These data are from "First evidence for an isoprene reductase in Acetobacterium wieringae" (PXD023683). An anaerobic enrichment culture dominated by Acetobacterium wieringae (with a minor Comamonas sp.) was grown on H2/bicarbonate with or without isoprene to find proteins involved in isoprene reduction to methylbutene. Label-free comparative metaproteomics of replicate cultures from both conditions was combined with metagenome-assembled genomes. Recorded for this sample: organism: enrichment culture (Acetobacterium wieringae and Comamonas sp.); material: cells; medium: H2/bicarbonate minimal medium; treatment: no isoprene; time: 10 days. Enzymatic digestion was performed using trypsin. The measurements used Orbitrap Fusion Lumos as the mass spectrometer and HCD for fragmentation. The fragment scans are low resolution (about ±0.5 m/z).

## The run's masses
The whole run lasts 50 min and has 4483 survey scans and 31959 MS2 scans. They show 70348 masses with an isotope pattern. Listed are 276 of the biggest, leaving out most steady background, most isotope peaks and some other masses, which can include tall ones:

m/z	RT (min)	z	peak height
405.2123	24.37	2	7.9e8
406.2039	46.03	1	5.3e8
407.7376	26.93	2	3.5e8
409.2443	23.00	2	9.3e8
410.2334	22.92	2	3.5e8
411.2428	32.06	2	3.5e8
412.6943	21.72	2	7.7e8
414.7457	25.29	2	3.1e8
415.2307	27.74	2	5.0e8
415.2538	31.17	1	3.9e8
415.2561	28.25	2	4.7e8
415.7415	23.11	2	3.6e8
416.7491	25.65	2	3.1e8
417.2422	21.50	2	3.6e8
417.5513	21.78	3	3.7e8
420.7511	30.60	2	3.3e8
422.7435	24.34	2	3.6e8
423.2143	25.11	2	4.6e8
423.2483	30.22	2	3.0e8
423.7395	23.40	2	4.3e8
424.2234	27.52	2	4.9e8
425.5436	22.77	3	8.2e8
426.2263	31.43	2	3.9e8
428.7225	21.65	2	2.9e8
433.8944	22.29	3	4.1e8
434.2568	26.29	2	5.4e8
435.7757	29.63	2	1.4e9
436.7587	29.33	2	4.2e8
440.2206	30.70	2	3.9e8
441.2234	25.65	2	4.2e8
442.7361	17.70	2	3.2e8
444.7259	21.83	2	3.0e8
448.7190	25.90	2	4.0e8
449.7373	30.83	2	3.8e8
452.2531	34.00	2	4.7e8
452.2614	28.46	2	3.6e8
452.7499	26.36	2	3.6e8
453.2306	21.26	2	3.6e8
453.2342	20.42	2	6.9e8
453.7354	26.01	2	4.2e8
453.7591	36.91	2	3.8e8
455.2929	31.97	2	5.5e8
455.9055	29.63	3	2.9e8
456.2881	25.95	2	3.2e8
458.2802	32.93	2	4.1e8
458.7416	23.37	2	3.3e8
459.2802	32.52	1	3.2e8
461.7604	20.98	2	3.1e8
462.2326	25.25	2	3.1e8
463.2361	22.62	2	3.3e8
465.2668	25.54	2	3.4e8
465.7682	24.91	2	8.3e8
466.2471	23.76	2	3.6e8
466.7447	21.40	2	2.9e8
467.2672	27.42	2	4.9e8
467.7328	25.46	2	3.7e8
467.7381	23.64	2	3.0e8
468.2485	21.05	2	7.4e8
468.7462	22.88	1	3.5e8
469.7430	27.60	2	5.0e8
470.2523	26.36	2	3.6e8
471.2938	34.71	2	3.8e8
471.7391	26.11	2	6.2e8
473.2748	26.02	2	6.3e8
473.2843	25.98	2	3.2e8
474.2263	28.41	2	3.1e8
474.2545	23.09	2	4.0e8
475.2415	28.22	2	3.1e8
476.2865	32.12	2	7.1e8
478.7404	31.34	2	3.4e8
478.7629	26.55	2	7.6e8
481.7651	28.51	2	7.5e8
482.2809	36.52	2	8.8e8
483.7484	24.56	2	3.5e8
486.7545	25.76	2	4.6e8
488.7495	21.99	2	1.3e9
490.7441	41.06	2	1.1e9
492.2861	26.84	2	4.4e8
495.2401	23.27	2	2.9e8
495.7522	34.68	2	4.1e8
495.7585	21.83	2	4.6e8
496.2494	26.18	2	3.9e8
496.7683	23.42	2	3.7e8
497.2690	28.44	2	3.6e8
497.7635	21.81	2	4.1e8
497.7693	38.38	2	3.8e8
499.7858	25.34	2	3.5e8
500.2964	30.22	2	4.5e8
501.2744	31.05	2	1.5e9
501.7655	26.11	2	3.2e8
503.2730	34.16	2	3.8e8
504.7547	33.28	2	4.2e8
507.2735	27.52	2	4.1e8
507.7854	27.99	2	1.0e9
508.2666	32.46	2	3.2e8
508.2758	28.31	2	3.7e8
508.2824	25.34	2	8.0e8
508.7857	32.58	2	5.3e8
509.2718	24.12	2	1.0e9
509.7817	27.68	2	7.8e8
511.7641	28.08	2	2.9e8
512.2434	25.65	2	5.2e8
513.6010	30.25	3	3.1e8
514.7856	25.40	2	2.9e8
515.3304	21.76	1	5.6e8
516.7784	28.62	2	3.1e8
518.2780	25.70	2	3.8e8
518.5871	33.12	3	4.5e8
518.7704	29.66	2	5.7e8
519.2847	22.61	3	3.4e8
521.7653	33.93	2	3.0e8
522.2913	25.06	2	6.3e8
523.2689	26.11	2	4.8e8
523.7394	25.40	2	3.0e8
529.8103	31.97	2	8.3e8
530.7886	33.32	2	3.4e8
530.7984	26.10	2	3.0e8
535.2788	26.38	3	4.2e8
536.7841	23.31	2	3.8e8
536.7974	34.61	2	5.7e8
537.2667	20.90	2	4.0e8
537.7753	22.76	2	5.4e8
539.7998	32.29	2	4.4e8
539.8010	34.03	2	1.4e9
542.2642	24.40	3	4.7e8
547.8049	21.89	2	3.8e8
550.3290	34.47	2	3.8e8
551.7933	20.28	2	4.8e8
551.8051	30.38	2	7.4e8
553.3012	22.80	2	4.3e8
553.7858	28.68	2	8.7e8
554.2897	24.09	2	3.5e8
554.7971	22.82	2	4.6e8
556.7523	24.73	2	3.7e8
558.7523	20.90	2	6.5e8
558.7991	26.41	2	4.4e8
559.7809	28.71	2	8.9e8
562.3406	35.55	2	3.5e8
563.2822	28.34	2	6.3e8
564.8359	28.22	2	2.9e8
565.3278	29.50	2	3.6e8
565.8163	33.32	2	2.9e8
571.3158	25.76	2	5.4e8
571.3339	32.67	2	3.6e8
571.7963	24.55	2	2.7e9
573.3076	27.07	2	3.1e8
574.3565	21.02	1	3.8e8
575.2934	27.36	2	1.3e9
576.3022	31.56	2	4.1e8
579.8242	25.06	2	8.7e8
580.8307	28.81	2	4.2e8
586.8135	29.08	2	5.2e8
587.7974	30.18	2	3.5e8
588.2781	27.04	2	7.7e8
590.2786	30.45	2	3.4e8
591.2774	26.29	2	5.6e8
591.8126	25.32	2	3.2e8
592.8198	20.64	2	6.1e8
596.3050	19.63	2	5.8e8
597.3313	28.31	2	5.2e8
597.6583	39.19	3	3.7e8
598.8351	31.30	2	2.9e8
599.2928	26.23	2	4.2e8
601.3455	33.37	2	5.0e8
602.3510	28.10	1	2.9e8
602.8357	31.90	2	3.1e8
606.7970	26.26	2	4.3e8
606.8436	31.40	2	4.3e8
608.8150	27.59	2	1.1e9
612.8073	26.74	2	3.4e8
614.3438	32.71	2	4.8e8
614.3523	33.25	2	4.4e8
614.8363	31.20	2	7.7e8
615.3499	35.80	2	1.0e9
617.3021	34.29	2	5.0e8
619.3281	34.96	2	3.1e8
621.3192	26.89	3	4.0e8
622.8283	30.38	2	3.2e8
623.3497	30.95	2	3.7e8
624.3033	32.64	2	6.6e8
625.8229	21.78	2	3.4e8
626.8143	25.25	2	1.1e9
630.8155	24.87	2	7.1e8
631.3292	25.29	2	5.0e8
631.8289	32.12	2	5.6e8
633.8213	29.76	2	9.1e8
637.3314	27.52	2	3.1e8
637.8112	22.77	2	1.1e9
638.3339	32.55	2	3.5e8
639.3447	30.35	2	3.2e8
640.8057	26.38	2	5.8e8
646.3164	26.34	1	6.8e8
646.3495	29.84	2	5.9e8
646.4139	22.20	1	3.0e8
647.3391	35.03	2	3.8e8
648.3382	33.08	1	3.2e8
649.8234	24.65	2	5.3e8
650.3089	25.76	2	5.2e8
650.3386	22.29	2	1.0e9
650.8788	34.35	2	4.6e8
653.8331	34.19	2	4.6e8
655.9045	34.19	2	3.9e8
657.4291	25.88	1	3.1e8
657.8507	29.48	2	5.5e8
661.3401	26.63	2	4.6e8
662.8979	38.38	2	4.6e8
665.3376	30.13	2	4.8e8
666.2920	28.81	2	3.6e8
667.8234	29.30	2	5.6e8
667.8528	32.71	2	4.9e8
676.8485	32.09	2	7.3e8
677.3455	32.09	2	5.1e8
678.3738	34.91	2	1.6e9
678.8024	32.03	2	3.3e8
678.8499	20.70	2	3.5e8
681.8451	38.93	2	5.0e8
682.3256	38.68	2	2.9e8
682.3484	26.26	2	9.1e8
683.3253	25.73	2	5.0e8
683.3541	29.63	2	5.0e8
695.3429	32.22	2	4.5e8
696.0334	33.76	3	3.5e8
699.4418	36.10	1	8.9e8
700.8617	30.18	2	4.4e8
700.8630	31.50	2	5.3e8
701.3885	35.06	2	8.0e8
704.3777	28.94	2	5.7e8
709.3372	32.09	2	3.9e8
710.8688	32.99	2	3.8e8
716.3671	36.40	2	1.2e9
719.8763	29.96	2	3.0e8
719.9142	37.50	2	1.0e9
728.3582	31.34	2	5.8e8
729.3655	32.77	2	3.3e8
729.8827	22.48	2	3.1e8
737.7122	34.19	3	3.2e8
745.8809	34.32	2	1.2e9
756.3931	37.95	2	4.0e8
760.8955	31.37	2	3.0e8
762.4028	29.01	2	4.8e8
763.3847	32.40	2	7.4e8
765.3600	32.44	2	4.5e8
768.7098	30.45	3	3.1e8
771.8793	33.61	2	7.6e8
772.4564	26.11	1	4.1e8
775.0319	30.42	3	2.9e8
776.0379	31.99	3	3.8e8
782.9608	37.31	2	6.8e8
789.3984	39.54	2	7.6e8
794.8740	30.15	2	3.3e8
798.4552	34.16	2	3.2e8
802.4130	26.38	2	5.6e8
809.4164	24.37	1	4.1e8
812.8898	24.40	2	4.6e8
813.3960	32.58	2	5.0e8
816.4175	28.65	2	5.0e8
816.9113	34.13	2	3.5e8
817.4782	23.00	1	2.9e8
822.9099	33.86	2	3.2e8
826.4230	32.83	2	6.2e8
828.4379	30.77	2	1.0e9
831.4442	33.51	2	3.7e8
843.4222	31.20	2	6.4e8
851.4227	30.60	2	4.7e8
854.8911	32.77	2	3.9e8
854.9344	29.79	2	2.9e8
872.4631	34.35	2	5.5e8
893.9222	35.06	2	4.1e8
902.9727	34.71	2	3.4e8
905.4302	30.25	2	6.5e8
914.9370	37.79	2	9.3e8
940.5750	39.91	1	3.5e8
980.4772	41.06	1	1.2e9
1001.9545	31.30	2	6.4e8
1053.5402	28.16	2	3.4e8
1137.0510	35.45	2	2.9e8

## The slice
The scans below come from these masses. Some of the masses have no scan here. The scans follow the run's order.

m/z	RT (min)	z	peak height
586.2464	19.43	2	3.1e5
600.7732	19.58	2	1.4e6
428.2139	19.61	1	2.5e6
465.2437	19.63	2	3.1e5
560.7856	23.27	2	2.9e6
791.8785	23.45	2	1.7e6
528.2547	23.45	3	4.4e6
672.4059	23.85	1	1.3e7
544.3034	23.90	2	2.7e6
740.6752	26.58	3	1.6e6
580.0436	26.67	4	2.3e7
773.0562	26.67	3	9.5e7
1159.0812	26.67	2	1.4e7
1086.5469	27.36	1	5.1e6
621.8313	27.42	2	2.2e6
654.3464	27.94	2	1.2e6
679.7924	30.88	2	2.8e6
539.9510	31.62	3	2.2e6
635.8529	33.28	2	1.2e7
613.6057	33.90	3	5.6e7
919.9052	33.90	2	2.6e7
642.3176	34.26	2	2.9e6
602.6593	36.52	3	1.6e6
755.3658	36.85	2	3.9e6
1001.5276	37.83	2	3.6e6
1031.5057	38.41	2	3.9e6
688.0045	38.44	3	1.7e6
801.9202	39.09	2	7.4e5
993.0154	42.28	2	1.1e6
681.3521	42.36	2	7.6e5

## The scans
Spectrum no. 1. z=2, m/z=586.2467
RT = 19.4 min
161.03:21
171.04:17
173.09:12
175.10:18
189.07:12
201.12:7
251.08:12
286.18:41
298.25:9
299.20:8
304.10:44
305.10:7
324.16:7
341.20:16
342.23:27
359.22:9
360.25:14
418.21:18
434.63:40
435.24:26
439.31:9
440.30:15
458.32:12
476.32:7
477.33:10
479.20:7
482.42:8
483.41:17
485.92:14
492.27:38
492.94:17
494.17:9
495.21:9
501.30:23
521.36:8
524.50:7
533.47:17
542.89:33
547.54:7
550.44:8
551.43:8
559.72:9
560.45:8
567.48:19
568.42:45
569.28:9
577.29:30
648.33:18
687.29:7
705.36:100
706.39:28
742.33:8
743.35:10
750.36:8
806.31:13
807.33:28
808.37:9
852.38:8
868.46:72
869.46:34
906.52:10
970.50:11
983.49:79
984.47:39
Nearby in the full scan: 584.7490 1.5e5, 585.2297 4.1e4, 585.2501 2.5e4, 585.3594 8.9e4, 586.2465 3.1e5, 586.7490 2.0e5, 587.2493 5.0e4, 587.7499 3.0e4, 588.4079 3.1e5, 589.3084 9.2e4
Ion assignments: 171.04 [b(2)-H2O] | 175.10 [y(1)] | 189.07 [b(2)] | 286.18 [b(3)-H2O] | 304.10 [b(3)] | 418.21 [y(3)] | 434.63 [y(7)^2+] | 439.31 [a(4)] | 492.27 [y(8)^2+] | 542.89 [y(9)^2+] | 577.29 [parent-H2O^2+] | 648.33 [y(5)] | 687.29 [y(6)-H2O] | 705.36 [y(6)] | 706.39 [y(6) 13C] | 868.46 [y(7)] | 869.46 [y(7) 13C] | 983.49 [y(8)] | 984.47 [y(8) 13C]
Possible peptides:
1) STDYGDDKDR	near certain, 99%

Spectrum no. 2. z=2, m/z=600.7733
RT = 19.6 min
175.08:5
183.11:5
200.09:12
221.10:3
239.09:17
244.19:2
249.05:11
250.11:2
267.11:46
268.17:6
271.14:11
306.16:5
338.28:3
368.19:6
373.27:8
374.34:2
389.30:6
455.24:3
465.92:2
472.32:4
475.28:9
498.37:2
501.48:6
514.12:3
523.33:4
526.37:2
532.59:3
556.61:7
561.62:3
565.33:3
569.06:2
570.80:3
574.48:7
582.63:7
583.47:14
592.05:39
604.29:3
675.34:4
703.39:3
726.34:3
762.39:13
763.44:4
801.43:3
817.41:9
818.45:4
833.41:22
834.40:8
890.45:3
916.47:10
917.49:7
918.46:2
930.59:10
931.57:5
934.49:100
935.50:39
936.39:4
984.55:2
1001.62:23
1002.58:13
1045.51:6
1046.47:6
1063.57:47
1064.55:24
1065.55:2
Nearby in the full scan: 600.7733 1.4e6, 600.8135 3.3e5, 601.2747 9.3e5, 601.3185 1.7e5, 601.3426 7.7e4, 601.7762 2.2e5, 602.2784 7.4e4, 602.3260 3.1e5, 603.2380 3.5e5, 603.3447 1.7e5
Ion assignments: 175.08 [y(1)] | 239.09 [a(2)] | 249.05 [b(2)-H2O] | 267.11 [b(2)] | 368.19 [b(3)] | 475.28 [y(3)] | 526.37 [b(5)] | 592.05 [parent-H2O^2+] | 604.29 [y(4)] | 675.34 [y(5)] | 726.34 [b(7)] | 762.39 [y(6)] | 763.44 [y(6) 13C] | 833.41 [y(7)] | 834.40 [y(7) 13C] | 916.47 [y(8)-H2O] | 934.49 [y(8)] | 935.50 [y(8) 13C] | 1045.51 [y(9)-H2O] | 1063.57 [y(9)] | 1064.55 [y(9) 13C]
Possible peptides:
1) HETASAEHYR	near certain, 99%

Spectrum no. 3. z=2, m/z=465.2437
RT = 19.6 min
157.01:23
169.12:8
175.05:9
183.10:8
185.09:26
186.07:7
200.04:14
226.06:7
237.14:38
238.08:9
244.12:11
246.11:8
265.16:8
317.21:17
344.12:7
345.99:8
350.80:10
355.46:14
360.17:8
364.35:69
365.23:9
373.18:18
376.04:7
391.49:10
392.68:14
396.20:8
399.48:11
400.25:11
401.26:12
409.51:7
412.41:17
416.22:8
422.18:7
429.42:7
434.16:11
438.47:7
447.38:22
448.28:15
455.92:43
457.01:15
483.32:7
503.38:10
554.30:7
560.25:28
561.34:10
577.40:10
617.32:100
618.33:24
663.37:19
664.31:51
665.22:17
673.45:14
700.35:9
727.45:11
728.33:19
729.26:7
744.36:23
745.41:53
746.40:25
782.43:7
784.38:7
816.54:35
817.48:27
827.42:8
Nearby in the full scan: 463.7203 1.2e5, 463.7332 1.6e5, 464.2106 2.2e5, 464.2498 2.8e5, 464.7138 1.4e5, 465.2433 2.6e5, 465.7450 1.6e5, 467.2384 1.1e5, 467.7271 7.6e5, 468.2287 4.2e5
Ion assignments: 175.05 [y(1)] | 185.09 [b(2)] | 246.11 [y(2)] | 317.21 [y(3)] | 364.35 [y(8)-H2O^2+] | 373.18 [y(8)^2+] | 455.92 [parent-H2O^2+] | 503.38 [y(5)] | 560.25 [y(6)] | 561.34 [y(6) 13C] | 617.32 [y(7)] | 618.33 [y(7) 13C] | 728.33 [y(8)-NH3] | 729.26 [y(8)-NH3 13C] | 745.41 [y(8)] | 746.40 [y(8) 13C] | 816.54 [y(9)]
Possible peptides:
1) IAQGGGEAAR	near certain, 99%

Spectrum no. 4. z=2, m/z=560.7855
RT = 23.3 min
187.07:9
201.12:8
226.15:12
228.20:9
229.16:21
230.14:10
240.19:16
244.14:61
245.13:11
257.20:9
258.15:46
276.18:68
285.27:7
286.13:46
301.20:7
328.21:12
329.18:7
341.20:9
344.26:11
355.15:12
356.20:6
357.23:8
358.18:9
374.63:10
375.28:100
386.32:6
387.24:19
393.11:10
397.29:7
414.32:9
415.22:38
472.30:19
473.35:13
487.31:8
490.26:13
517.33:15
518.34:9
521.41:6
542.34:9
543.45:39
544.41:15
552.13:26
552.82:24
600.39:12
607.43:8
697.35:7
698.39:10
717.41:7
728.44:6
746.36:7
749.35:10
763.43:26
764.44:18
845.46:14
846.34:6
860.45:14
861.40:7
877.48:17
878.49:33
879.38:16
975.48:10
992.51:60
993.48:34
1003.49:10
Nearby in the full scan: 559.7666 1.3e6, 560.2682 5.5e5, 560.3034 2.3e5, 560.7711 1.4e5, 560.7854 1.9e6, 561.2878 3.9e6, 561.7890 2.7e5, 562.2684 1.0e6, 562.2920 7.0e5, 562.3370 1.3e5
Ion assignments: 226.15 [b(2)-NH3 or y(2)-H2O] | 244.14 [y(2)] | 341.20 [b(3)-NH3] | 358.18 [b(3)] | 487.31 [y(4)] | 521.41 [b(4)] | 600.39 [y(5)] | 746.36 [y(6)-NH3] | 763.43 [y(6)] | 860.45 [b(7)-NH3 or y(7)-H2O] | 877.48 [b(7)] | 878.49 [y(7)] | 879.38 [y(7) 13C] | 975.48 [y(8)-NH3] | 992.51 [y(8)] | 993.48 [y(8) 13C]
Possible peptides:
1) KNDYINEPK	near certain, 99%

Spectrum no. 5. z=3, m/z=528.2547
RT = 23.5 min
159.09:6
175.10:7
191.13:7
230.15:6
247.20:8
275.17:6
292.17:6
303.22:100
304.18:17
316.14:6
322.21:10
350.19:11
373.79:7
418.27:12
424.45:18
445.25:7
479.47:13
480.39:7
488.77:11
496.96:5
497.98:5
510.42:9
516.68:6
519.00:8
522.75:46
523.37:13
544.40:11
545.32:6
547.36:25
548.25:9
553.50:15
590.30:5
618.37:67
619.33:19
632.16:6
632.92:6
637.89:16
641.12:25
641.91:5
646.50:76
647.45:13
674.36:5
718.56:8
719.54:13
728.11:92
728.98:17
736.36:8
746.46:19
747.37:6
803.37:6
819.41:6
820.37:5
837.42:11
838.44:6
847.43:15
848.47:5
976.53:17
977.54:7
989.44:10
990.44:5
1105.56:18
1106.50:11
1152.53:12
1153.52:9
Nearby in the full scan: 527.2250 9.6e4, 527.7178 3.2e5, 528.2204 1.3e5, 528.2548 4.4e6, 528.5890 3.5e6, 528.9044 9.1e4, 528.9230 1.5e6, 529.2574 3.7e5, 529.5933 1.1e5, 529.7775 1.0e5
Ion assignments: 159.09 [W immonium] | 175.10 [y(1)] | 275.17 [b(2)-NH3] | 292.17 [b(2)] | 303.22 [y(2)] | 373.79 [y(6)^2+] | 418.27 [y(3)] | 424.45 [y(7)^2+] | 488.77 [y(8)^2+] | 519.00 [b(8)^2+] | 544.40 [y(9)-H2O^2+] | 547.36 [y(4)] | 548.25 [y(4) 13C] | 553.50 [y(9)^2+] | 590.30 [b(4)-NH3] | 618.37 [y(5)] | 619.33 [y(5) 13C] | 641.12 [b(10)^2+] | 646.50 [y(10)^2+] | 728.11 [y(11)^2+] | 736.36 [b(5)] | 746.46 [y(6)] | 747.37 [y(6) 13C] | 819.41 [b(6)-H2O] | 837.42 [b(6)] | 838.44 [b(6) 13C] | 847.43 [y(7)] | 848.47 [y(7) 13C] | 976.53 [y(8)] | 977.54 [y(8) 13C] | 1105.56 [y(9)] | 1106.50 [y(9) 13C]
Possible peptides:
1) KYWEETKAEDQR	near certain, 99%

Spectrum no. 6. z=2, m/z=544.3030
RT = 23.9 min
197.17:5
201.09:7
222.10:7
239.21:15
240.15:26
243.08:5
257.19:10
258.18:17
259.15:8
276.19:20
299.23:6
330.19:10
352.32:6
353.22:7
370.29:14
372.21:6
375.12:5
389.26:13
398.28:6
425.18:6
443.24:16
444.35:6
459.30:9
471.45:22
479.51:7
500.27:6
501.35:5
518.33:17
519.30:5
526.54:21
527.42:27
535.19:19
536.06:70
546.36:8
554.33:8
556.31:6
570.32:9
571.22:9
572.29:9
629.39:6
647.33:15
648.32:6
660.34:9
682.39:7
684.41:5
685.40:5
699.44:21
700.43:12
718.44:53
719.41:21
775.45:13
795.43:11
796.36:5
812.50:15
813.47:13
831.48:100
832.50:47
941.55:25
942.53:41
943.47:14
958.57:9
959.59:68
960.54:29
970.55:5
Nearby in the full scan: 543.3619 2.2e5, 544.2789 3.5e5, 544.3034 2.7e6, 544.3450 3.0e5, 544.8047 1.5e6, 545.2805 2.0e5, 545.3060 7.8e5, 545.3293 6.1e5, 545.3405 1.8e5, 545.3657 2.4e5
Ion assignments: 240.15 [b(2)-H2O] | 258.18 [b(2)] | 276.19 [y(2)] | 353.22 [b(3)-H2O] | 372.21 [y(3)-NH3] | 389.26 [y(3)] | 425.18 [b(4)-NH3] | 471.45 [b(8)^2+ or y(8)-H2O^2+] | 500.27 [y(4)-H2O] | 518.33 [y(4)] | 519.30 [y(4) 13C] | 535.19 [parent-H2O^2+] | 570.32 [b(5)] | 629.39 [y(5)-NH3] | 682.39 [b(6)-NH3] | 699.44 [b(6)] | 795.43 [b(7)-NH3] | 796.36 [b(7)-NH3 13C] | 812.50 [b(7)] | 941.55 [b(8)] | 942.53 [y(8)-NH3] | 943.47 [y(8)-NH3 13C] | 959.59 [y(8)] | 960.54 [y(8) 13C]
Possible peptides:
1) KELAKELEQ	very likely, 95%

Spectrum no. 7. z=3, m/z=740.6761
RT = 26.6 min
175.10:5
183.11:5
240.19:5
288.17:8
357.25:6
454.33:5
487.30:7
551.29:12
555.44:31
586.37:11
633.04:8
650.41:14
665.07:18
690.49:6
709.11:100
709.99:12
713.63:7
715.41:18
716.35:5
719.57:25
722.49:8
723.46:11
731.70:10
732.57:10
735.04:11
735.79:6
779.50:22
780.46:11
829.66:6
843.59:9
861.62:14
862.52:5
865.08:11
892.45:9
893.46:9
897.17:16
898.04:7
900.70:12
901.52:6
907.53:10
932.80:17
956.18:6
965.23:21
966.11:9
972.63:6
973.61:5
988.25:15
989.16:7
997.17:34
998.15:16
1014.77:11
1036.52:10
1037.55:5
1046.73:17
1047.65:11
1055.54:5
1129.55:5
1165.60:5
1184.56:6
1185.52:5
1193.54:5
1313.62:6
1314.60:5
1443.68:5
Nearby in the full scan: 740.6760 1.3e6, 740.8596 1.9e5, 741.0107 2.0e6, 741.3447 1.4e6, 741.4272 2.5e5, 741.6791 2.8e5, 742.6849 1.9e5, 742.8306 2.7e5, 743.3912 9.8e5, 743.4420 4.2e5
Ion assignments: 175.10 [y(1)] | 357.25 [b(3)] | 454.33 [y(8)^2+] | 551.29 [y(5)] | 650.41 [y(6)] | 665.07 [y(11)^2+] | 722.49 [y(12)^2+] | 735.04 [parent-H2O^3+] | 779.50 [y(7)] | 780.46 [y(7) 13C] | 861.62 [y(14)^2+] | 892.45 [b(8)] | 897.17 [y(15)^2+] | 907.53 [y(8)] | 932.80 [y(16)^2+] | 997.17 [y(17)^2+] | 1014.77 [b(18)-H2O^2+] | 1036.52 [y(9)] | 1046.73 [y(18)^2+] | 1055.54 [b(9)] | 1165.60 [y(10)] | 1184.56 [b(10)] | 1185.52 [b(10) 13C] | 1313.62 [b(11)] | 1314.60 [b(11) 13C] | 1443.68 [y(12)]
Possible peptides:
1) KVEAAYDDYEEKEVTM(+15.99)AGR	near certain, 99%

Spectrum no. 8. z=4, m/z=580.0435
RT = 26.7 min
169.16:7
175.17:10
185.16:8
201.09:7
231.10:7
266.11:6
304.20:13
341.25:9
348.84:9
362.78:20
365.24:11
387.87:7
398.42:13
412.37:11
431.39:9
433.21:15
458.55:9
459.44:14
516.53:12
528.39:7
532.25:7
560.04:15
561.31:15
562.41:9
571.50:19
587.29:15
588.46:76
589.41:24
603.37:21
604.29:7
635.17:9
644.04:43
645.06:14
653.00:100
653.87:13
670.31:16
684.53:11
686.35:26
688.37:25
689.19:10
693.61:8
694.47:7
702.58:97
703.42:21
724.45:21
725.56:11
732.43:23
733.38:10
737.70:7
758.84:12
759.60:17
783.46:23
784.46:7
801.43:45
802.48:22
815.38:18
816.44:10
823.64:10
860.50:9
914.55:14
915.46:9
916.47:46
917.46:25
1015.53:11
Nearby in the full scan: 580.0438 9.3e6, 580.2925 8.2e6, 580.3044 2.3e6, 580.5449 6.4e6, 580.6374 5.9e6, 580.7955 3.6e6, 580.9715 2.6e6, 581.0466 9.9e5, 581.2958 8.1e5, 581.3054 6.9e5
Ion assignments: 175.17 [y(1)] | 304.20 [y(2)] | 433.21 [y(3)] | 516.53 [y(9)^2+] | 532.25 [y(4)] | 560.04 [y(10)^2+] | 587.29 [b(5)] | 588.46 [y(11)^2+] | 603.37 [y(5)] | 604.29 [y(5) 13C] | 644.04 [b(12)^2+] | 653.00 [y(12)^2+] | 670.31 [b(6)-H2O] | 688.37 [b(6)] | 689.19 [b(6) 13C] | 693.61 [y(13)-H2O^2+] | 702.58 [y(13)^2+] | 732.43 [y(6)] | 733.38 [y(6) 13C] | 758.84 [y(14)^2+] | 783.46 [b(7)-H2O] | 801.43 [b(7)] | 802.48 [b(7) 13C] | 815.38 [y(15)^2+] | 860.50 [y(7)] | 914.55 [b(8)] | 915.46 [b(8) 13C]
Possible peptides:
1) VDKEDTIIVEGSGNKEAVEER	near certain, 99%

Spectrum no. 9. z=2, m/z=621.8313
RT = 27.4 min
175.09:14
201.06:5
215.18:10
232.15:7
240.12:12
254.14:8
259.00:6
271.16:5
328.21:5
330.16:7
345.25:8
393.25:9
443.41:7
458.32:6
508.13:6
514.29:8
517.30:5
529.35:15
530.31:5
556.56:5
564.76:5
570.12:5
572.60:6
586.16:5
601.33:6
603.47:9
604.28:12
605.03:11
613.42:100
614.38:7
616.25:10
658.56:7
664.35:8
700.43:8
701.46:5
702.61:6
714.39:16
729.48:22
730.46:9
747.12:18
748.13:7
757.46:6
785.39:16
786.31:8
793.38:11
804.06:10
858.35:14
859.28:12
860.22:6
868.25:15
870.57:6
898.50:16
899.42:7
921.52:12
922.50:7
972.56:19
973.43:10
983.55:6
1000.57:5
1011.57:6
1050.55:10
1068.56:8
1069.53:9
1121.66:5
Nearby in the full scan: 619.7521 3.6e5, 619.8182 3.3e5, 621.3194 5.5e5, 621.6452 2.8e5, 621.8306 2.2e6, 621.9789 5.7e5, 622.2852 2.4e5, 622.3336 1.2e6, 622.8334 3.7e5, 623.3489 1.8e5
Ion assignments: 175.09 [y(1)] | 215.18 [y(2)-NH3] | 232.15 [y(2)] | 254.14 [b(2)-NH3] | 271.16 [b(2)] | 328.21 [y(3)-NH3] | 345.25 [y(3)] | 393.25 [b(7)^2+] | 458.32 [y(4)] | 514.29 [b(4)] | 529.35 [y(5)] | 530.31 [y(5) 13C] | 658.56 [y(6)] | 714.39 [b(6)] | 729.48 [y(7)] | 730.46 [y(7) 13C] | 757.46 [a(7)] | 785.39 [b(7)] | 786.31 [b(7) 13C] | 870.57 [a(8)] | 898.50 [b(8)] | 899.42 [b(8) 13C] | 972.56 [y(9)] | 973.43 [y(9) 13C] | 983.55 [a(9)] | 1011.57 [b(9)] | 1050.55 [b(10)-H2O] | 1068.56 [b(10)]
Possible peptides:
1) NRNEAEALIGR	near certain, 99%

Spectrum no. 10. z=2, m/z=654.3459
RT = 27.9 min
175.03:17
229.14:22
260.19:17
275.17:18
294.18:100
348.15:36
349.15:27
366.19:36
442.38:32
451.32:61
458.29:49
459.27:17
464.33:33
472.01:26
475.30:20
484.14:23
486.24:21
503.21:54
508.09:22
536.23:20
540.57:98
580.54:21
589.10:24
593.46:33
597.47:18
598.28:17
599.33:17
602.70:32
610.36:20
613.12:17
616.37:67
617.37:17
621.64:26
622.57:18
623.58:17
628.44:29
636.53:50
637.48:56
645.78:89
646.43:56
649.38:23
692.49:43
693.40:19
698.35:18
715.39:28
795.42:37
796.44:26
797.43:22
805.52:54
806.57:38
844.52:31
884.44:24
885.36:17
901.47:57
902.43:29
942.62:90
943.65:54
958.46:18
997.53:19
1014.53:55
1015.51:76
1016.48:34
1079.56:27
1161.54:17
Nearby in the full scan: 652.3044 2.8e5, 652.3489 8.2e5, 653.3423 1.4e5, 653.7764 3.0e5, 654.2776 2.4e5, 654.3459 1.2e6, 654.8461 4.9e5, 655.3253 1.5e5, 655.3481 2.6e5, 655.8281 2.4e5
Ion assignments: 229.14 [b(2)] | 294.18 [y(2)] | 348.15 [b(3)-H2O] | 366.19 [b(3)] | 451.32 [b(8)^2+] | 464.33 [y(4)] | 472.01 [y(8)^2+] | 475.30 [a(4)] | 486.24 [b(4)-NH3] | 503.21 [b(4)] | 540.57 [y(9)^2+] | 593.46 [y(5)] | 597.47 [y(10)^2+] | 599.33 [b(5)-NH3] | 616.37 [b(5)] | 617.37 [b(5) 13C] | 692.49 [y(6)] | 693.40 [y(6) 13C] | 698.35 [b(6)-NH3] | 715.39 [b(6)] | 805.52 [y(7)] | 844.52 [b(7)] | 884.44 [b(8)-NH3] | 885.36 [b(8)-NH3 13C] | 901.47 [b(8)] | 902.43 [b(8) 13C] | 942.62 [y(8)] | 943.65 [y(8) 13C] | 997.53 [b(9)-NH3] | 1014.53 [b(9)] | 1079.56 [y(9)] | 1161.54 [b(10)]
Possible peptides:
1) NNHHIVEGIFK	near certain, 99%

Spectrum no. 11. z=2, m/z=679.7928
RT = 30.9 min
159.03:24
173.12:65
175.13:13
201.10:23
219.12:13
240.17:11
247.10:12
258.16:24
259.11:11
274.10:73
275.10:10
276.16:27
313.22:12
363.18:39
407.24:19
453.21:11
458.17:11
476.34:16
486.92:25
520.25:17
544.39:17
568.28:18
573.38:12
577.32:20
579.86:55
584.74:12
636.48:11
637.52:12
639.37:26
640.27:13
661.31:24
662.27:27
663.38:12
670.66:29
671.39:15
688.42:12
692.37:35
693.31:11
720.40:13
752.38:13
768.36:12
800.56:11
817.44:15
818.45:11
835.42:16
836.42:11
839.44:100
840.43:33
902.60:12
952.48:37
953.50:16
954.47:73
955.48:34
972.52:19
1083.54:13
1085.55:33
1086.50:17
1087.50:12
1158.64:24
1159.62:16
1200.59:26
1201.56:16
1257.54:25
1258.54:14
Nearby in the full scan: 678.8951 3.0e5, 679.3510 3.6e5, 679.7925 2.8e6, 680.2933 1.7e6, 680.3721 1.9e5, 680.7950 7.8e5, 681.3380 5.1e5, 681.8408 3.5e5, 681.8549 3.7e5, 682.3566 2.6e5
Ion assignments: 159.03 [b(2)] | 258.16 [y(2)-H2O] | 274.10 [b(3)] | 276.16 [y(2)] | 363.18 [y(3)] | 476.34 [y(4)] | 520.25 [b(5)] | 577.32 [y(5)] | 670.66 [parent-H2O^2+] | 692.37 [y(6)] | 693.31 [y(6) 13C] | 839.44 [y(7)] | 840.43 [y(7) 13C] | 954.47 [y(8)] | 955.48 [y(8) 13C] | 1083.54 [b(10)] | 1085.55 [y(9)] | 1086.50 [y(9) 13C] | 1200.59 [y(10)] | 1201.56 [y(10) 13C] | 1257.54 [y(11)] | 1258.54 [y(11) 13C]
Possible peptides:
1) TGDMDFDTISEK	near certain, 99%

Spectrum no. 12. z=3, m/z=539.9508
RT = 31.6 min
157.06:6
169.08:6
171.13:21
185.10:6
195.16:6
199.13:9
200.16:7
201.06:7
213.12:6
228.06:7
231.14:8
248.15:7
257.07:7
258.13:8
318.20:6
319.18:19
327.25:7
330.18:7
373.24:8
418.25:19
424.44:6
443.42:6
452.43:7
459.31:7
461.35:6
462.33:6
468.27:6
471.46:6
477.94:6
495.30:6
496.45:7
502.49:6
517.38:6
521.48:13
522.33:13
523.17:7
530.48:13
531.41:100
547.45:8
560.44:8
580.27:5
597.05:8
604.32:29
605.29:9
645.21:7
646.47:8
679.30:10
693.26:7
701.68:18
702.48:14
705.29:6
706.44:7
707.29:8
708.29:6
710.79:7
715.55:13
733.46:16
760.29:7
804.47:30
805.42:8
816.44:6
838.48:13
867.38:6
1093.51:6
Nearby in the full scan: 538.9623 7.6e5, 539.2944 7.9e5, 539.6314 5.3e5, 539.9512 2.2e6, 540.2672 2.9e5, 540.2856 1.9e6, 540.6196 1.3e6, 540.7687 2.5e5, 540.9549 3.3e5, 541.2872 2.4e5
Ion assignments: 171.13 [a(2)] | 199.13 [b(2)] | 318.20 [y(3)] | 327.25 [b(3)] | 547.45 [y(9)^2+] | 580.27 [y(5)] | 597.05 [y(10)^2+] | 646.47 [y(11)^2+] | 679.30 [y(6)] | 701.68 [y(12)-H2O^2+ or y(12)-NH3^2+] | 816.44 [y(7)] | 1093.51 [y(9)]
Possible peptides:
1) VVQVVNYHVFDGNK	very likely, 90%

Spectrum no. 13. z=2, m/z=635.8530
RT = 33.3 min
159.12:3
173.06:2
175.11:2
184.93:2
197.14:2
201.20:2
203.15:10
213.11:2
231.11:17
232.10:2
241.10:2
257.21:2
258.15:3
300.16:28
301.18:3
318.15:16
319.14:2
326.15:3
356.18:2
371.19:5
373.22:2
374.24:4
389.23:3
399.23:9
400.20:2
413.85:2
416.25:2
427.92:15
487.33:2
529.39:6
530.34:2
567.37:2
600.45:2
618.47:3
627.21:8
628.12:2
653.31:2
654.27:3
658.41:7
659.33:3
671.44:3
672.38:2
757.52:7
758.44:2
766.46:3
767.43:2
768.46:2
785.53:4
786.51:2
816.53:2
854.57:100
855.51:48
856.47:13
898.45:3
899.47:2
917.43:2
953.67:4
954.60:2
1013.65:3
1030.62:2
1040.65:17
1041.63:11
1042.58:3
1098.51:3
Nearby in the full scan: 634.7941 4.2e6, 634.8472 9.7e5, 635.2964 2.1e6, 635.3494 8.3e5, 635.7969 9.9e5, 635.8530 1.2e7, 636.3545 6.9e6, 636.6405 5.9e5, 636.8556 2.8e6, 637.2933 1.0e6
Ion assignments: 203.15 [a(2)] | 231.11 [b(2)] | 300.16 [b(3)-H2O] | 318.15 [b(3)] | 389.23 [a(4)] | 399.23 [b(4)-H2O or y(3)-NH3] | 416.25 [y(3)] | 427.92 [y(7)^2+] | 529.39 [y(4)] | 530.34 [y(4) 13C] | 627.21 [parent-H2O^2+] | 658.41 [y(5)] | 659.33 [y(5) 13C] | 757.52 [y(6)] | 758.44 [y(6) 13C] | 854.57 [y(7)] | 953.67 [y(8)] | 954.60 [y(8) 13C] | 1040.65 [y(9)] | 1041.63 [y(9) 13C]
Possible peptides:
1) TESVPVEIQIR	near certain, 99%

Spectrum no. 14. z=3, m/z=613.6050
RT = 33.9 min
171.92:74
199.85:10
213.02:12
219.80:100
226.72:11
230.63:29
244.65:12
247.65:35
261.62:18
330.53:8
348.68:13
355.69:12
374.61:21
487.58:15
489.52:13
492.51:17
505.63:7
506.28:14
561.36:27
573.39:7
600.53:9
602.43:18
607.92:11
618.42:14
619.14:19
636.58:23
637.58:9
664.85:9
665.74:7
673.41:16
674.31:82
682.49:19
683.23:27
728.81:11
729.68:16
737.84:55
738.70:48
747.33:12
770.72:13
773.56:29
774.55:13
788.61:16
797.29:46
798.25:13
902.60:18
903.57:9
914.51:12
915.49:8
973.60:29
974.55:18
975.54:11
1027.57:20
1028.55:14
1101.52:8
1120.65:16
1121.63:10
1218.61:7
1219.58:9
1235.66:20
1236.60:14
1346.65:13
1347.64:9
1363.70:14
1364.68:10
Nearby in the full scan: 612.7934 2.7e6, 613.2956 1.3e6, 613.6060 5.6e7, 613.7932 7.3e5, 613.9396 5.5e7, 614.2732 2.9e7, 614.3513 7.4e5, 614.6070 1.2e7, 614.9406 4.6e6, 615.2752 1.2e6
Ion assignments: 374.61 [y(9)^3+ or y(3)] | 487.58 [y(8)^2+] | 489.52 [y(4)] | 602.43 [b(10)^2+] | 607.92 [parent-H2O^3+] | 618.42 [y(10)^2+ or y(5)-H2O] | 636.58 [y(5)] | 637.58 [y(5) 13C] | 682.49 [y(11)^2+] | 773.56 [y(6)] | 774.55 [y(6) 13C] | 797.29 [y(13)^2+] | 902.60 [y(7)] | 903.57 [y(7) 13C] | 973.60 [y(8)] | 974.55 [y(8) 13C] | 1120.65 [y(9)] | 1121.63 [y(9) 13C] | 1218.61 [y(10)-NH3] | 1235.66 [y(10)] | 1236.60 [y(10) 13C] | 1363.70 [y(11)] | 1364.68 [y(11) 13C]
Possible peptides:
1) DMTQQDFAEHFDLNK	near certain, 99%

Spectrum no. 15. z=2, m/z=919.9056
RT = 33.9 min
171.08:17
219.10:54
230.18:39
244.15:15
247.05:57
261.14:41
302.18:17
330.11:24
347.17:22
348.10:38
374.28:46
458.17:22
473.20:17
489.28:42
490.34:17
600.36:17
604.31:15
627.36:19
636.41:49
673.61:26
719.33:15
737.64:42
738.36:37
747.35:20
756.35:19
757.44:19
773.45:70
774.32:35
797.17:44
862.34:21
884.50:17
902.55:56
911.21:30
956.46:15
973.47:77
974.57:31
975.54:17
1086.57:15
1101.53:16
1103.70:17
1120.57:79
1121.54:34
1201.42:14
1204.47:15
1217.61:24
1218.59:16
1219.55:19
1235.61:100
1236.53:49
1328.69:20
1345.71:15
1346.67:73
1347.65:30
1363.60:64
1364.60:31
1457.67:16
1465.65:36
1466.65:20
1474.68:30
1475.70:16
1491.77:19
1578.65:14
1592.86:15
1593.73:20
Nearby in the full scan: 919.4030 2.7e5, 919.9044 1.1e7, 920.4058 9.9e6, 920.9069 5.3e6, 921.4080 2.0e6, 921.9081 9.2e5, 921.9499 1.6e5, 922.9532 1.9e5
The same neutral mass as scan 14, in a different charge state and at about the same time. Recurring here: that scan's y(5), y(6), y(7), y(8), y(9), y(10), y(11) and y(13)^2+.
Ion assignments: 219.10 [a(2)] | 244.15 [y(2)-NH3] | 247.05 [b(2)] | 261.14 [y(2)] | 330.11 [b(3)-H2O] | 348.10 [b(3)] | 374.28 [y(3)] | 458.17 [b(4)-H2O] | 489.28 [y(4)] | 490.34 [y(4) 13C] | 604.31 [b(5)] | 636.41 [y(5)] | 719.33 [b(6)] | 756.35 [y(6)-NH3] | 773.45 [y(6)] | 774.32 [y(6) 13C] | 797.17 [y(13)^2+] | 862.34 [y(14)^2+] | 884.50 [y(7)-H2O] | 902.55 [y(7)] | 911.21 [parent-H2O^2+] | 956.46 [y(8)-NH3] | 973.47 [y(8)] | 974.57 [y(8) 13C] | 1120.57 [y(9)] | 1121.54 [y(9) 13C] | 1217.61 [y(10)-H2O] | 1235.61 [y(10)] | 1236.53 [y(10) 13C] | 1345.71 [y(11)-H2O] | 1346.67 [y(11)-NH3] | 1347.65 [y(11)-NH3 13C] | 1363.60 [y(11)] | 1364.60 [y(11) 13C] | 1465.65 [b(12)] | 1466.65 [b(12) 13C] | 1491.77 [y(12)] | 1578.65 [b(13)] | 1592.86 [y(13)]
Possible peptides:
1) DMTQQDFAEHFDLNK	near certain, 99%

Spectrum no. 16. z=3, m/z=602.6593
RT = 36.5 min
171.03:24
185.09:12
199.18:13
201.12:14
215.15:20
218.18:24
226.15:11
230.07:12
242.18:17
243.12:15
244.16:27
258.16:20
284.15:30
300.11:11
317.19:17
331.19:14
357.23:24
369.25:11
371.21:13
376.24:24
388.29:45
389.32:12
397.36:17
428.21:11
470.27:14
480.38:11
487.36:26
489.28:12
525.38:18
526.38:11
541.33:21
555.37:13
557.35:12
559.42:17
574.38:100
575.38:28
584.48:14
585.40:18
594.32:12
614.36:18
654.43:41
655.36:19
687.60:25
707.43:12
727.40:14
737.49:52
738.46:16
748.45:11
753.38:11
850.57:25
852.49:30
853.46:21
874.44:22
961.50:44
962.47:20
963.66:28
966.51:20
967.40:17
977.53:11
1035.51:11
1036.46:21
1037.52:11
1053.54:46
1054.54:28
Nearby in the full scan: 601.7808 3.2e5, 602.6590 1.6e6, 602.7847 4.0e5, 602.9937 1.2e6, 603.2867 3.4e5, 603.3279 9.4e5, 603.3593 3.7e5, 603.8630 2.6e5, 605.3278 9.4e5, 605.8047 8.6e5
Ion assignments: 201.12 [y(2)-NH3] | 218.18 [y(2)] | 244.16 [y(5)^2+] | 284.15 [b(3)] | 331.19 [y(3)] | 369.25 [y(7)^2+ or a(4)] | 371.21 [y(4)-NH3] | 388.29 [y(4)] | 389.32 [y(4) 13C] | 397.36 [b(4)] | 487.36 [y(5)] | 525.38 [b(5)] | 557.35 [y(6)-NH3] | 574.38 [y(6)] | 575.38 [y(6) 13C] | 654.43 [b(6)] | 655.36 [b(6) 13C] | 737.49 [y(7)] | 852.49 [y(8)] | 853.46 [y(8) 13C] | 966.51 [y(9)] | 1053.54 [y(10)] | 1054.54 [y(10) 13C]
Possible peptides:
1) VAIIQEVSNDYSVGLAK	near certain, 99%

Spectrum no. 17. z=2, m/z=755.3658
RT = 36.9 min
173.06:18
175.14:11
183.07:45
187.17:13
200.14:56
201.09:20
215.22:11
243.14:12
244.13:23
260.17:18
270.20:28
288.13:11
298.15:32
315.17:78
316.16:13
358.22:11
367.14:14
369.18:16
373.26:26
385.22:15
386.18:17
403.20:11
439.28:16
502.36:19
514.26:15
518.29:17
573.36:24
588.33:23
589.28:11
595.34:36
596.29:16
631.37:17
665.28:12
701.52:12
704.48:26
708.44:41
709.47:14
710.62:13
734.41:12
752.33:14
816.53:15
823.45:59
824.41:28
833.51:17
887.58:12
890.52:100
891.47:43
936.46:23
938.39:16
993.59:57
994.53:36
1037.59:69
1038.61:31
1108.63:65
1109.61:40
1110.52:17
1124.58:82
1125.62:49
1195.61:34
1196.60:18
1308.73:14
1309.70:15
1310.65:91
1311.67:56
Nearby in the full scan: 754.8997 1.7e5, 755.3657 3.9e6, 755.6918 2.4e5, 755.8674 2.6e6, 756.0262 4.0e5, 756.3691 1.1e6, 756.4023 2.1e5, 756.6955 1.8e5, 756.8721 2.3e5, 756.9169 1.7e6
Ion assignments: 183.07 [b(2)-NH3] | 200.14 [b(2)] | 260.17 [y(2)] | 298.15 [b(3)-NH3] | 315.17 [b(3)] | 358.22 [a(4)] | 369.18 [b(4)-NH3] | 373.26 [y(3)] | 386.18 [b(4)] | 502.36 [y(4)] | 573.36 [y(5)] | 704.48 [y(6)] | 833.51 [y(7)] | 890.52 [y(8)] | 891.47 [y(8) 13C] | 1037.59 [y(9)] | 1038.61 [y(9) 13C] | 1124.58 [y(10)] | 1125.62 [y(10) 13C] | 1195.61 [y(11)] | 1196.60 [y(11) 13C] | 1310.65 [y(12)] | 1311.67 [y(12) 13C]
Possible peptides:
1) AQDASFGEMAEIIK	near certain, 99%

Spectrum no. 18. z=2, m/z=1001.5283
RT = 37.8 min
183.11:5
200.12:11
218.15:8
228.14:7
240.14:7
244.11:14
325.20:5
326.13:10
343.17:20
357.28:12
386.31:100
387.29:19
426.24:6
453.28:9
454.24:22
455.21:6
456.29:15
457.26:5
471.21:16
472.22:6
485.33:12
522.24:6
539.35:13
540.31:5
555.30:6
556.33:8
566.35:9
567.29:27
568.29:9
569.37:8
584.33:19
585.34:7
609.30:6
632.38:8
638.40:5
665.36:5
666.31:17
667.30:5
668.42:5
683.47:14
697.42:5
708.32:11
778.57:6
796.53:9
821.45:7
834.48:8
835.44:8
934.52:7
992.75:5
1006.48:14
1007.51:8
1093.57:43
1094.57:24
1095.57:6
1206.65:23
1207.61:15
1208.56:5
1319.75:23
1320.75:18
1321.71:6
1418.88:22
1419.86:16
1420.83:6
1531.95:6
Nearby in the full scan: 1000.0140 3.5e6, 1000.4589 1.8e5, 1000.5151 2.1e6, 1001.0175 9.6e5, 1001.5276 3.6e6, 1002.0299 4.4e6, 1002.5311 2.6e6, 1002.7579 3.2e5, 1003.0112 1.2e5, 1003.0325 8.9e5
Ion assignments: 200.12 [a(2) or y(2)-H2O] | 218.15 [y(2)] | 228.14 [b(2)] | 325.20 [b(3)-H2O] | 326.13 [b(3)-NH3] | 343.17 [b(3)] | 386.31 [y(4)] | 387.29 [y(4) 13C] | 453.28 [b(4)-H2O] | 454.24 [b(4)-NH3] | 455.21 [b(4)-NH3 13C] | 471.21 [b(4)] | 472.22 [b(4) 13C] | 485.33 [y(5)] | 556.33 [a(5)] | 566.35 [b(5)-H2O] | 567.29 [b(5)-NH3] | 568.29 [b(5)-NH3 13C] | 584.33 [b(5)] | 585.34 [b(5) 13C] | 632.38 [y(6)] | 665.36 [b(6)-H2O] | 666.31 [b(6)-NH3] | 667.30 [b(6)-NH3 13C] | 683.47 [b(6)] | 778.57 [b(7)-H2O] | 796.53 [b(7)] | 821.45 [y(16)-H2O^2+] | 834.48 [y(8)] | 992.75 [parent-H2O^2+] | 1006.48 [y(10)] | 1007.51 [y(10) 13C] | 1093.57 [y(11)] | 1094.57 [y(11) 13C] | 1206.65 [y(12)] | 1207.61 [y(12) 13C] | 1319.75 [y(13)] | 1320.75 [y(13) 13C] | 1418.88 [y(14)] | 1419.86 [y(14) 13C] | 1531.95 [y(15)]
Possible peptides:
1) QVDQIVLISGDSDFVPAAK	near certain, 99%

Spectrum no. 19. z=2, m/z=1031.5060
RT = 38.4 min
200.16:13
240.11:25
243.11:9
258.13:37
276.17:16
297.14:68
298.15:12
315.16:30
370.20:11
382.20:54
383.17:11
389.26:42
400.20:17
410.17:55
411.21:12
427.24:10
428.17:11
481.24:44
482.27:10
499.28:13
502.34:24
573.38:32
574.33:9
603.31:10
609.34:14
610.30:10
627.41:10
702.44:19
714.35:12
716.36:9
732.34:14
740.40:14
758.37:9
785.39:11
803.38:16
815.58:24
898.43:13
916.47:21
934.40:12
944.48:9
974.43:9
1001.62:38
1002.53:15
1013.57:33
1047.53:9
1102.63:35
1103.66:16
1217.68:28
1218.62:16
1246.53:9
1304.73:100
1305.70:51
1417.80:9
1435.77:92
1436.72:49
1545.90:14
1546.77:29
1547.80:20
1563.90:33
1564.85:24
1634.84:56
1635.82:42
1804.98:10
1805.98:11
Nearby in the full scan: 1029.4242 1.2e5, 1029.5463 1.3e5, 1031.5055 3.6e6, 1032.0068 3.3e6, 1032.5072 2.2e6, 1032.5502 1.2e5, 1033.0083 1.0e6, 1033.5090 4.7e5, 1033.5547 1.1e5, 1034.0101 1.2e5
Ion assignments: 240.11 [b(2)-H2O] | 258.13 [b(2)] | 276.17 [y(2)] | 297.14 [b(3)-H2O] | 315.16 [b(3)] | 389.26 [y(3)] | 400.20 [a(4)] | 410.17 [b(4)-H2O] | 428.17 [b(4)] | 481.24 [b(5)-H2O] | 499.28 [b(5)] | 502.34 [y(4)] | 573.38 [y(5)] | 574.33 [y(5) 13C] | 609.34 [b(6)-H2O] | 627.41 [b(6)] | 702.44 [y(6)] | 740.40 [b(7)-H2O] | 758.37 [b(7)] | 815.58 [y(7)] | 944.48 [y(8)] | 1001.62 [y(9)] | 1002.53 [y(9) 13C] | 1102.63 [y(10)] | 1103.66 [y(10) 13C] | 1217.68 [y(11)] | 1218.62 [y(11) 13C] | 1304.73 [y(12)] | 1305.70 [y(12) 13C] | 1417.80 [y(13)-H2O] | 1435.77 [y(13)] | 1436.72 [y(13) 13C] | 1546.77 [y(14)-NH3] | 1547.80 [y(14)-NH3 13C] | 1563.90 [y(14)] | 1564.85 [y(14) 13C] | 1634.84 [y(15)] | 1635.82 [y(15) 13C] | 1804.98 [y(17)] | 1805.98 [y(17) 13C]
Possible peptides:
1) EQGLAQMSDTGELEAIIEK	near certain, 99%

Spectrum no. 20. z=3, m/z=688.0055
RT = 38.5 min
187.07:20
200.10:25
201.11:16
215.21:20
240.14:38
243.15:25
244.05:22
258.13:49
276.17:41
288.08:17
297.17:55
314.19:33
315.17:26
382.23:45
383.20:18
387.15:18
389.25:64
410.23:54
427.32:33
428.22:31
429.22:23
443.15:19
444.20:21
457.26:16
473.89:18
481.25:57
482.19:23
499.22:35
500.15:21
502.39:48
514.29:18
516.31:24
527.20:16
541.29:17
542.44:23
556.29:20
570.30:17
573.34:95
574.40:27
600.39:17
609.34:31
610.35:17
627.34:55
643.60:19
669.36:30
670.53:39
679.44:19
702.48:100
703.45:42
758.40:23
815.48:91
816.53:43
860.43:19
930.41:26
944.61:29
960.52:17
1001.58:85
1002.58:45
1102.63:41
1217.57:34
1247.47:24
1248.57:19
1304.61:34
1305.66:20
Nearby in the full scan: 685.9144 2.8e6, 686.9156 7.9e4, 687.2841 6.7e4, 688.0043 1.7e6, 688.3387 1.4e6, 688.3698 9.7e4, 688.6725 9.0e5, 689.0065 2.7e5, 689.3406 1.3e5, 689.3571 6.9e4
The same neutral mass as scan 19, at another charge and at about the same time. The peaks in common include that scan's y(5), y(6), y(7), y(8), y(9), y(10), y(11) and y(12).
Ion assignments: 240.14 [b(2)-H2O] | 258.13 [b(2)] | 276.17 [y(2)] | 297.17 [b(3)-H2O] | 389.25 [y(3)] | 410.23 [b(4)-H2O] | 499.22 [b(5)] | 502.39 [y(4)] | 556.29 [y(5)-NH3] | 573.34 [y(5)] | 574.40 [y(5) 13C] | 600.39 [y(11)-H2O^2+] | 609.34 [y(11)^2+ or b(6)-H2O] | 627.34 [b(6)] | 702.48 [y(6)] | 703.45 [y(6) 13C] | 758.40 [b(7)] | 815.48 [y(7)] | 816.53 [y(7) 13C] | 944.61 [y(8)] | 960.52 [b(9)] | 1001.58 [y(9)] | 1002.58 [y(9) 13C] | 1102.63 [y(10)] | 1217.57 [y(11)] | 1247.47 [b(12)] | 1248.57 [b(12) 13C] | 1304.61 [y(12)] | 1305.66 [y(12) 13C]
Possible peptides:
1) EQGLAQMSDTGELEAIIEK	near certain, 99%

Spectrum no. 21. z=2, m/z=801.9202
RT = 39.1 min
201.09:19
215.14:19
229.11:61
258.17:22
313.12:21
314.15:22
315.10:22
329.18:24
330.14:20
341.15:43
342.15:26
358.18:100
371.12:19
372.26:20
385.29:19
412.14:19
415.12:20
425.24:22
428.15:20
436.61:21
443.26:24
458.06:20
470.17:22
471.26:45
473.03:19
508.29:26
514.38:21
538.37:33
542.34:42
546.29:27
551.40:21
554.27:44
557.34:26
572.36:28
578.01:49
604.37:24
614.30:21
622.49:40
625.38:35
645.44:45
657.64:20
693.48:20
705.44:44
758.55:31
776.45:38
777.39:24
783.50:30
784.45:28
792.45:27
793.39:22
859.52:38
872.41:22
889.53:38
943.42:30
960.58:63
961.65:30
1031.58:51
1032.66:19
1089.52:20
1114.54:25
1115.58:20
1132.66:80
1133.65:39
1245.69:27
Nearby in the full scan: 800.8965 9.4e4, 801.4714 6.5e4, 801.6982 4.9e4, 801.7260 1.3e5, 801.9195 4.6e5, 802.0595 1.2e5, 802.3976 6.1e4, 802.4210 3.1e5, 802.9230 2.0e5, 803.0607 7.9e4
Ion assignments: 201.09 [a(2)] | 229.11 [b(2)] | 341.15 [b(3)-NH3] | 358.18 [b(3)] | 443.26 [a(4)] | 471.26 [b(4)] | 546.29 [y(5)] | 554.27 [b(5)-H2O] | 572.36 [b(5)] | 625.38 [b(6)-H2O] | 645.44 [y(6)] | 758.55 [y(7)] | 859.52 [y(8)] | 960.58 [y(9)] | 961.65 [y(9) 13C] | 1031.58 [y(10)] | 1032.66 [y(10) 13C] | 1132.66 [y(11)] | 1133.65 [y(11) 13C] | 1245.69 [y(12)]
Possible peptides:
1) (+43.01)-NAELTATTIVNDAVK	very likely, 85%

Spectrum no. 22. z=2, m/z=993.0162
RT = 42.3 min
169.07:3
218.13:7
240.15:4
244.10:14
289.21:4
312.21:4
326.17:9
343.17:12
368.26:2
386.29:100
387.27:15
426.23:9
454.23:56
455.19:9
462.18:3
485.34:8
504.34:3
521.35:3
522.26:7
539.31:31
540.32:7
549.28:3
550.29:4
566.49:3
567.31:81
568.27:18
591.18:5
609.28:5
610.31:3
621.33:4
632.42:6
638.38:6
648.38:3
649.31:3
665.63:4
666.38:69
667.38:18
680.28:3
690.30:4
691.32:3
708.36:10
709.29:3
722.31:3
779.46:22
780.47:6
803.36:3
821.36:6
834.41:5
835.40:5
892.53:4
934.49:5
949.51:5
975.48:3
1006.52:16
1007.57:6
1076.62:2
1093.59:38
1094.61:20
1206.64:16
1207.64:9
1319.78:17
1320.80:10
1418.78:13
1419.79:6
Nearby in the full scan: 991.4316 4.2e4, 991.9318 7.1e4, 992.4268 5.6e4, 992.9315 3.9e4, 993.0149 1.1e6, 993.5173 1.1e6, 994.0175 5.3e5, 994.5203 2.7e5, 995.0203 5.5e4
Compared with scan 18, the neutral mass is about 17.02 Da lighter. Shared peaks include that scan's y(5), y(6), y(8), y(10), y(11), y(12), y(13) and y(14). Shifted by that mass: scan 18's b(3) to 326.17, b(4) to 454.23, b(5) to 567.31, b(6) to 666.38, b(7) to 779.46.
Ion assignments: 218.13 [y(2)] | 289.21 [y(3)] | 326.17 [b(3)] | 368.26 [y(4)-H2O] | 386.29 [y(4)] | 387.27 [y(4) 13C] | 426.23 [a(4)] | 454.23 [b(4)] | 455.19 [b(4) 13C] | 485.34 [y(5)] | 539.31 [a(5)] | 549.28 [b(5)-H2O] | 550.29 [b(5)-NH3] | 567.31 [b(5)] | 568.27 [b(5) 13C] | 632.42 [y(6)] | 638.38 [a(6)] | 648.38 [b(6)-H2O] | 649.31 [b(6)-NH3] | 666.38 [b(6)] | 667.38 [b(6) 13C] | 779.46 [b(7)] | 780.47 [b(7) 13C] | 834.41 [y(8)] | 892.53 [b(8)] | 949.51 [y(9)] | 1006.52 [y(10)] | 1007.57 [y(10) 13C] | 1093.59 [y(11)] | 1094.61 [y(11) 13C] | 1206.64 [y(12)] | 1207.64 [y(12) 13C] | 1319.78 [y(13)] | 1320.80 [y(13) 13C] | 1418.78 [y(14)] | 1419.79 [y(14) 13C]
Possible peptides:
1) (-17.03)-QVDQIVLISGDSDFVPAAK	near certain, 99%

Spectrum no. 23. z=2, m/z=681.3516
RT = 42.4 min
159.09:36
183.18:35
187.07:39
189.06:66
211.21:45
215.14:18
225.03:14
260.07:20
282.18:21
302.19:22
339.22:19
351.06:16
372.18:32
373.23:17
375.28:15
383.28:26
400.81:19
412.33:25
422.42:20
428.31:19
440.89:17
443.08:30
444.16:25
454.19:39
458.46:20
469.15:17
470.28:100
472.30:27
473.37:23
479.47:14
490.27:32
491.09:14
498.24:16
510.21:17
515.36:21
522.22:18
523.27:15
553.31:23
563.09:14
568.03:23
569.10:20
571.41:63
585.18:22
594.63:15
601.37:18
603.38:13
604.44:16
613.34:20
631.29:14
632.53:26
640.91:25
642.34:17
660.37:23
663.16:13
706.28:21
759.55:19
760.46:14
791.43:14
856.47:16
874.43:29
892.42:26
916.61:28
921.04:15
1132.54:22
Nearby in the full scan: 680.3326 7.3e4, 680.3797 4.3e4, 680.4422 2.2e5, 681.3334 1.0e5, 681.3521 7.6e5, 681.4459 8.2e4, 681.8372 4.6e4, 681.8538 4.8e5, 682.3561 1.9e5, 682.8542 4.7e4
Ion assignments: 159.09 [a(2)] | 187.07 [b(2)] | 189.06 [y(2)] | 260.07 [y(3)] | 302.19 [b(3)] | 373.23 [y(4)] | 375.28 [a(4)] | 470.28 [y(5)] | 472.30 [b(5)-H2O] | 490.27 [b(5)] | 491.09 [b(5) 13C] | 553.31 [y(6)-H2O] | 571.41 [y(6)] | 660.37 [b(7)-H2O] | 791.43 [b(8)] | 874.43 [b(9)-H2O] | 892.42 [b(9)]
Possible peptides:
1) SVDTSMGLTPLAGL	near certain, 99%

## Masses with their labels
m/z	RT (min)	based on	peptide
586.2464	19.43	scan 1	STDYGDDKDR
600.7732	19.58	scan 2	HETASAEHYR
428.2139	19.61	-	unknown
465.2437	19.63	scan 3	IAQGGGEAAR
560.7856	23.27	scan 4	KNDYINEPK
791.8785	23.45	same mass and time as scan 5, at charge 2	KYWEETKAEDQR
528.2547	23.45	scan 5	KYWEETKAEDQR
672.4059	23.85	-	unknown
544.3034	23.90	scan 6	KELAKELEQ
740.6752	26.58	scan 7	KVEAAYDDYEEKEVTM(+15.99)AGR
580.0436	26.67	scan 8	VDKEDTIIVEGSGNKEAVEER
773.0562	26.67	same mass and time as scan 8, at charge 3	VDKEDTIIVEGSGNKEAVEER
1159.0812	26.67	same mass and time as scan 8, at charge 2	VDKEDTIIVEGSGNKEAVEER
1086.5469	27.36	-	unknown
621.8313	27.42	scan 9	NRNEAEALIGR
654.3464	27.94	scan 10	NNHHIVEGIFK
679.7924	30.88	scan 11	TGDMDFDTISEK
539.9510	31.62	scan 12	VVQVVNYHVFDGNK
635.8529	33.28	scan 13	TESVPVEIQIR
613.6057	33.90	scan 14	DMTQQDFAEHFDLNK
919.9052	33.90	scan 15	DMTQQDFAEHFDLNK
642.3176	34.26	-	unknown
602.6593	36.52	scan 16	VAIIQEVSNDYSVGLAK
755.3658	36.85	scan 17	AQDASFGEMAEIIK
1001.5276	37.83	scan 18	QVDQIVLISGDSDFVPAAK
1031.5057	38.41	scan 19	EQGLAQMSDTGELEAIIEK
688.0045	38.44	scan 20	EQGLAQMSDTGELEAIIEK
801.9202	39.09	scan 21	(+43.01)-NAELTATTIVNDAVK
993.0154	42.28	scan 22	(-17.03)-QVDQIVLISGDSDFVPAAK
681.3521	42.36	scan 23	SVDTSMGLTPLAGL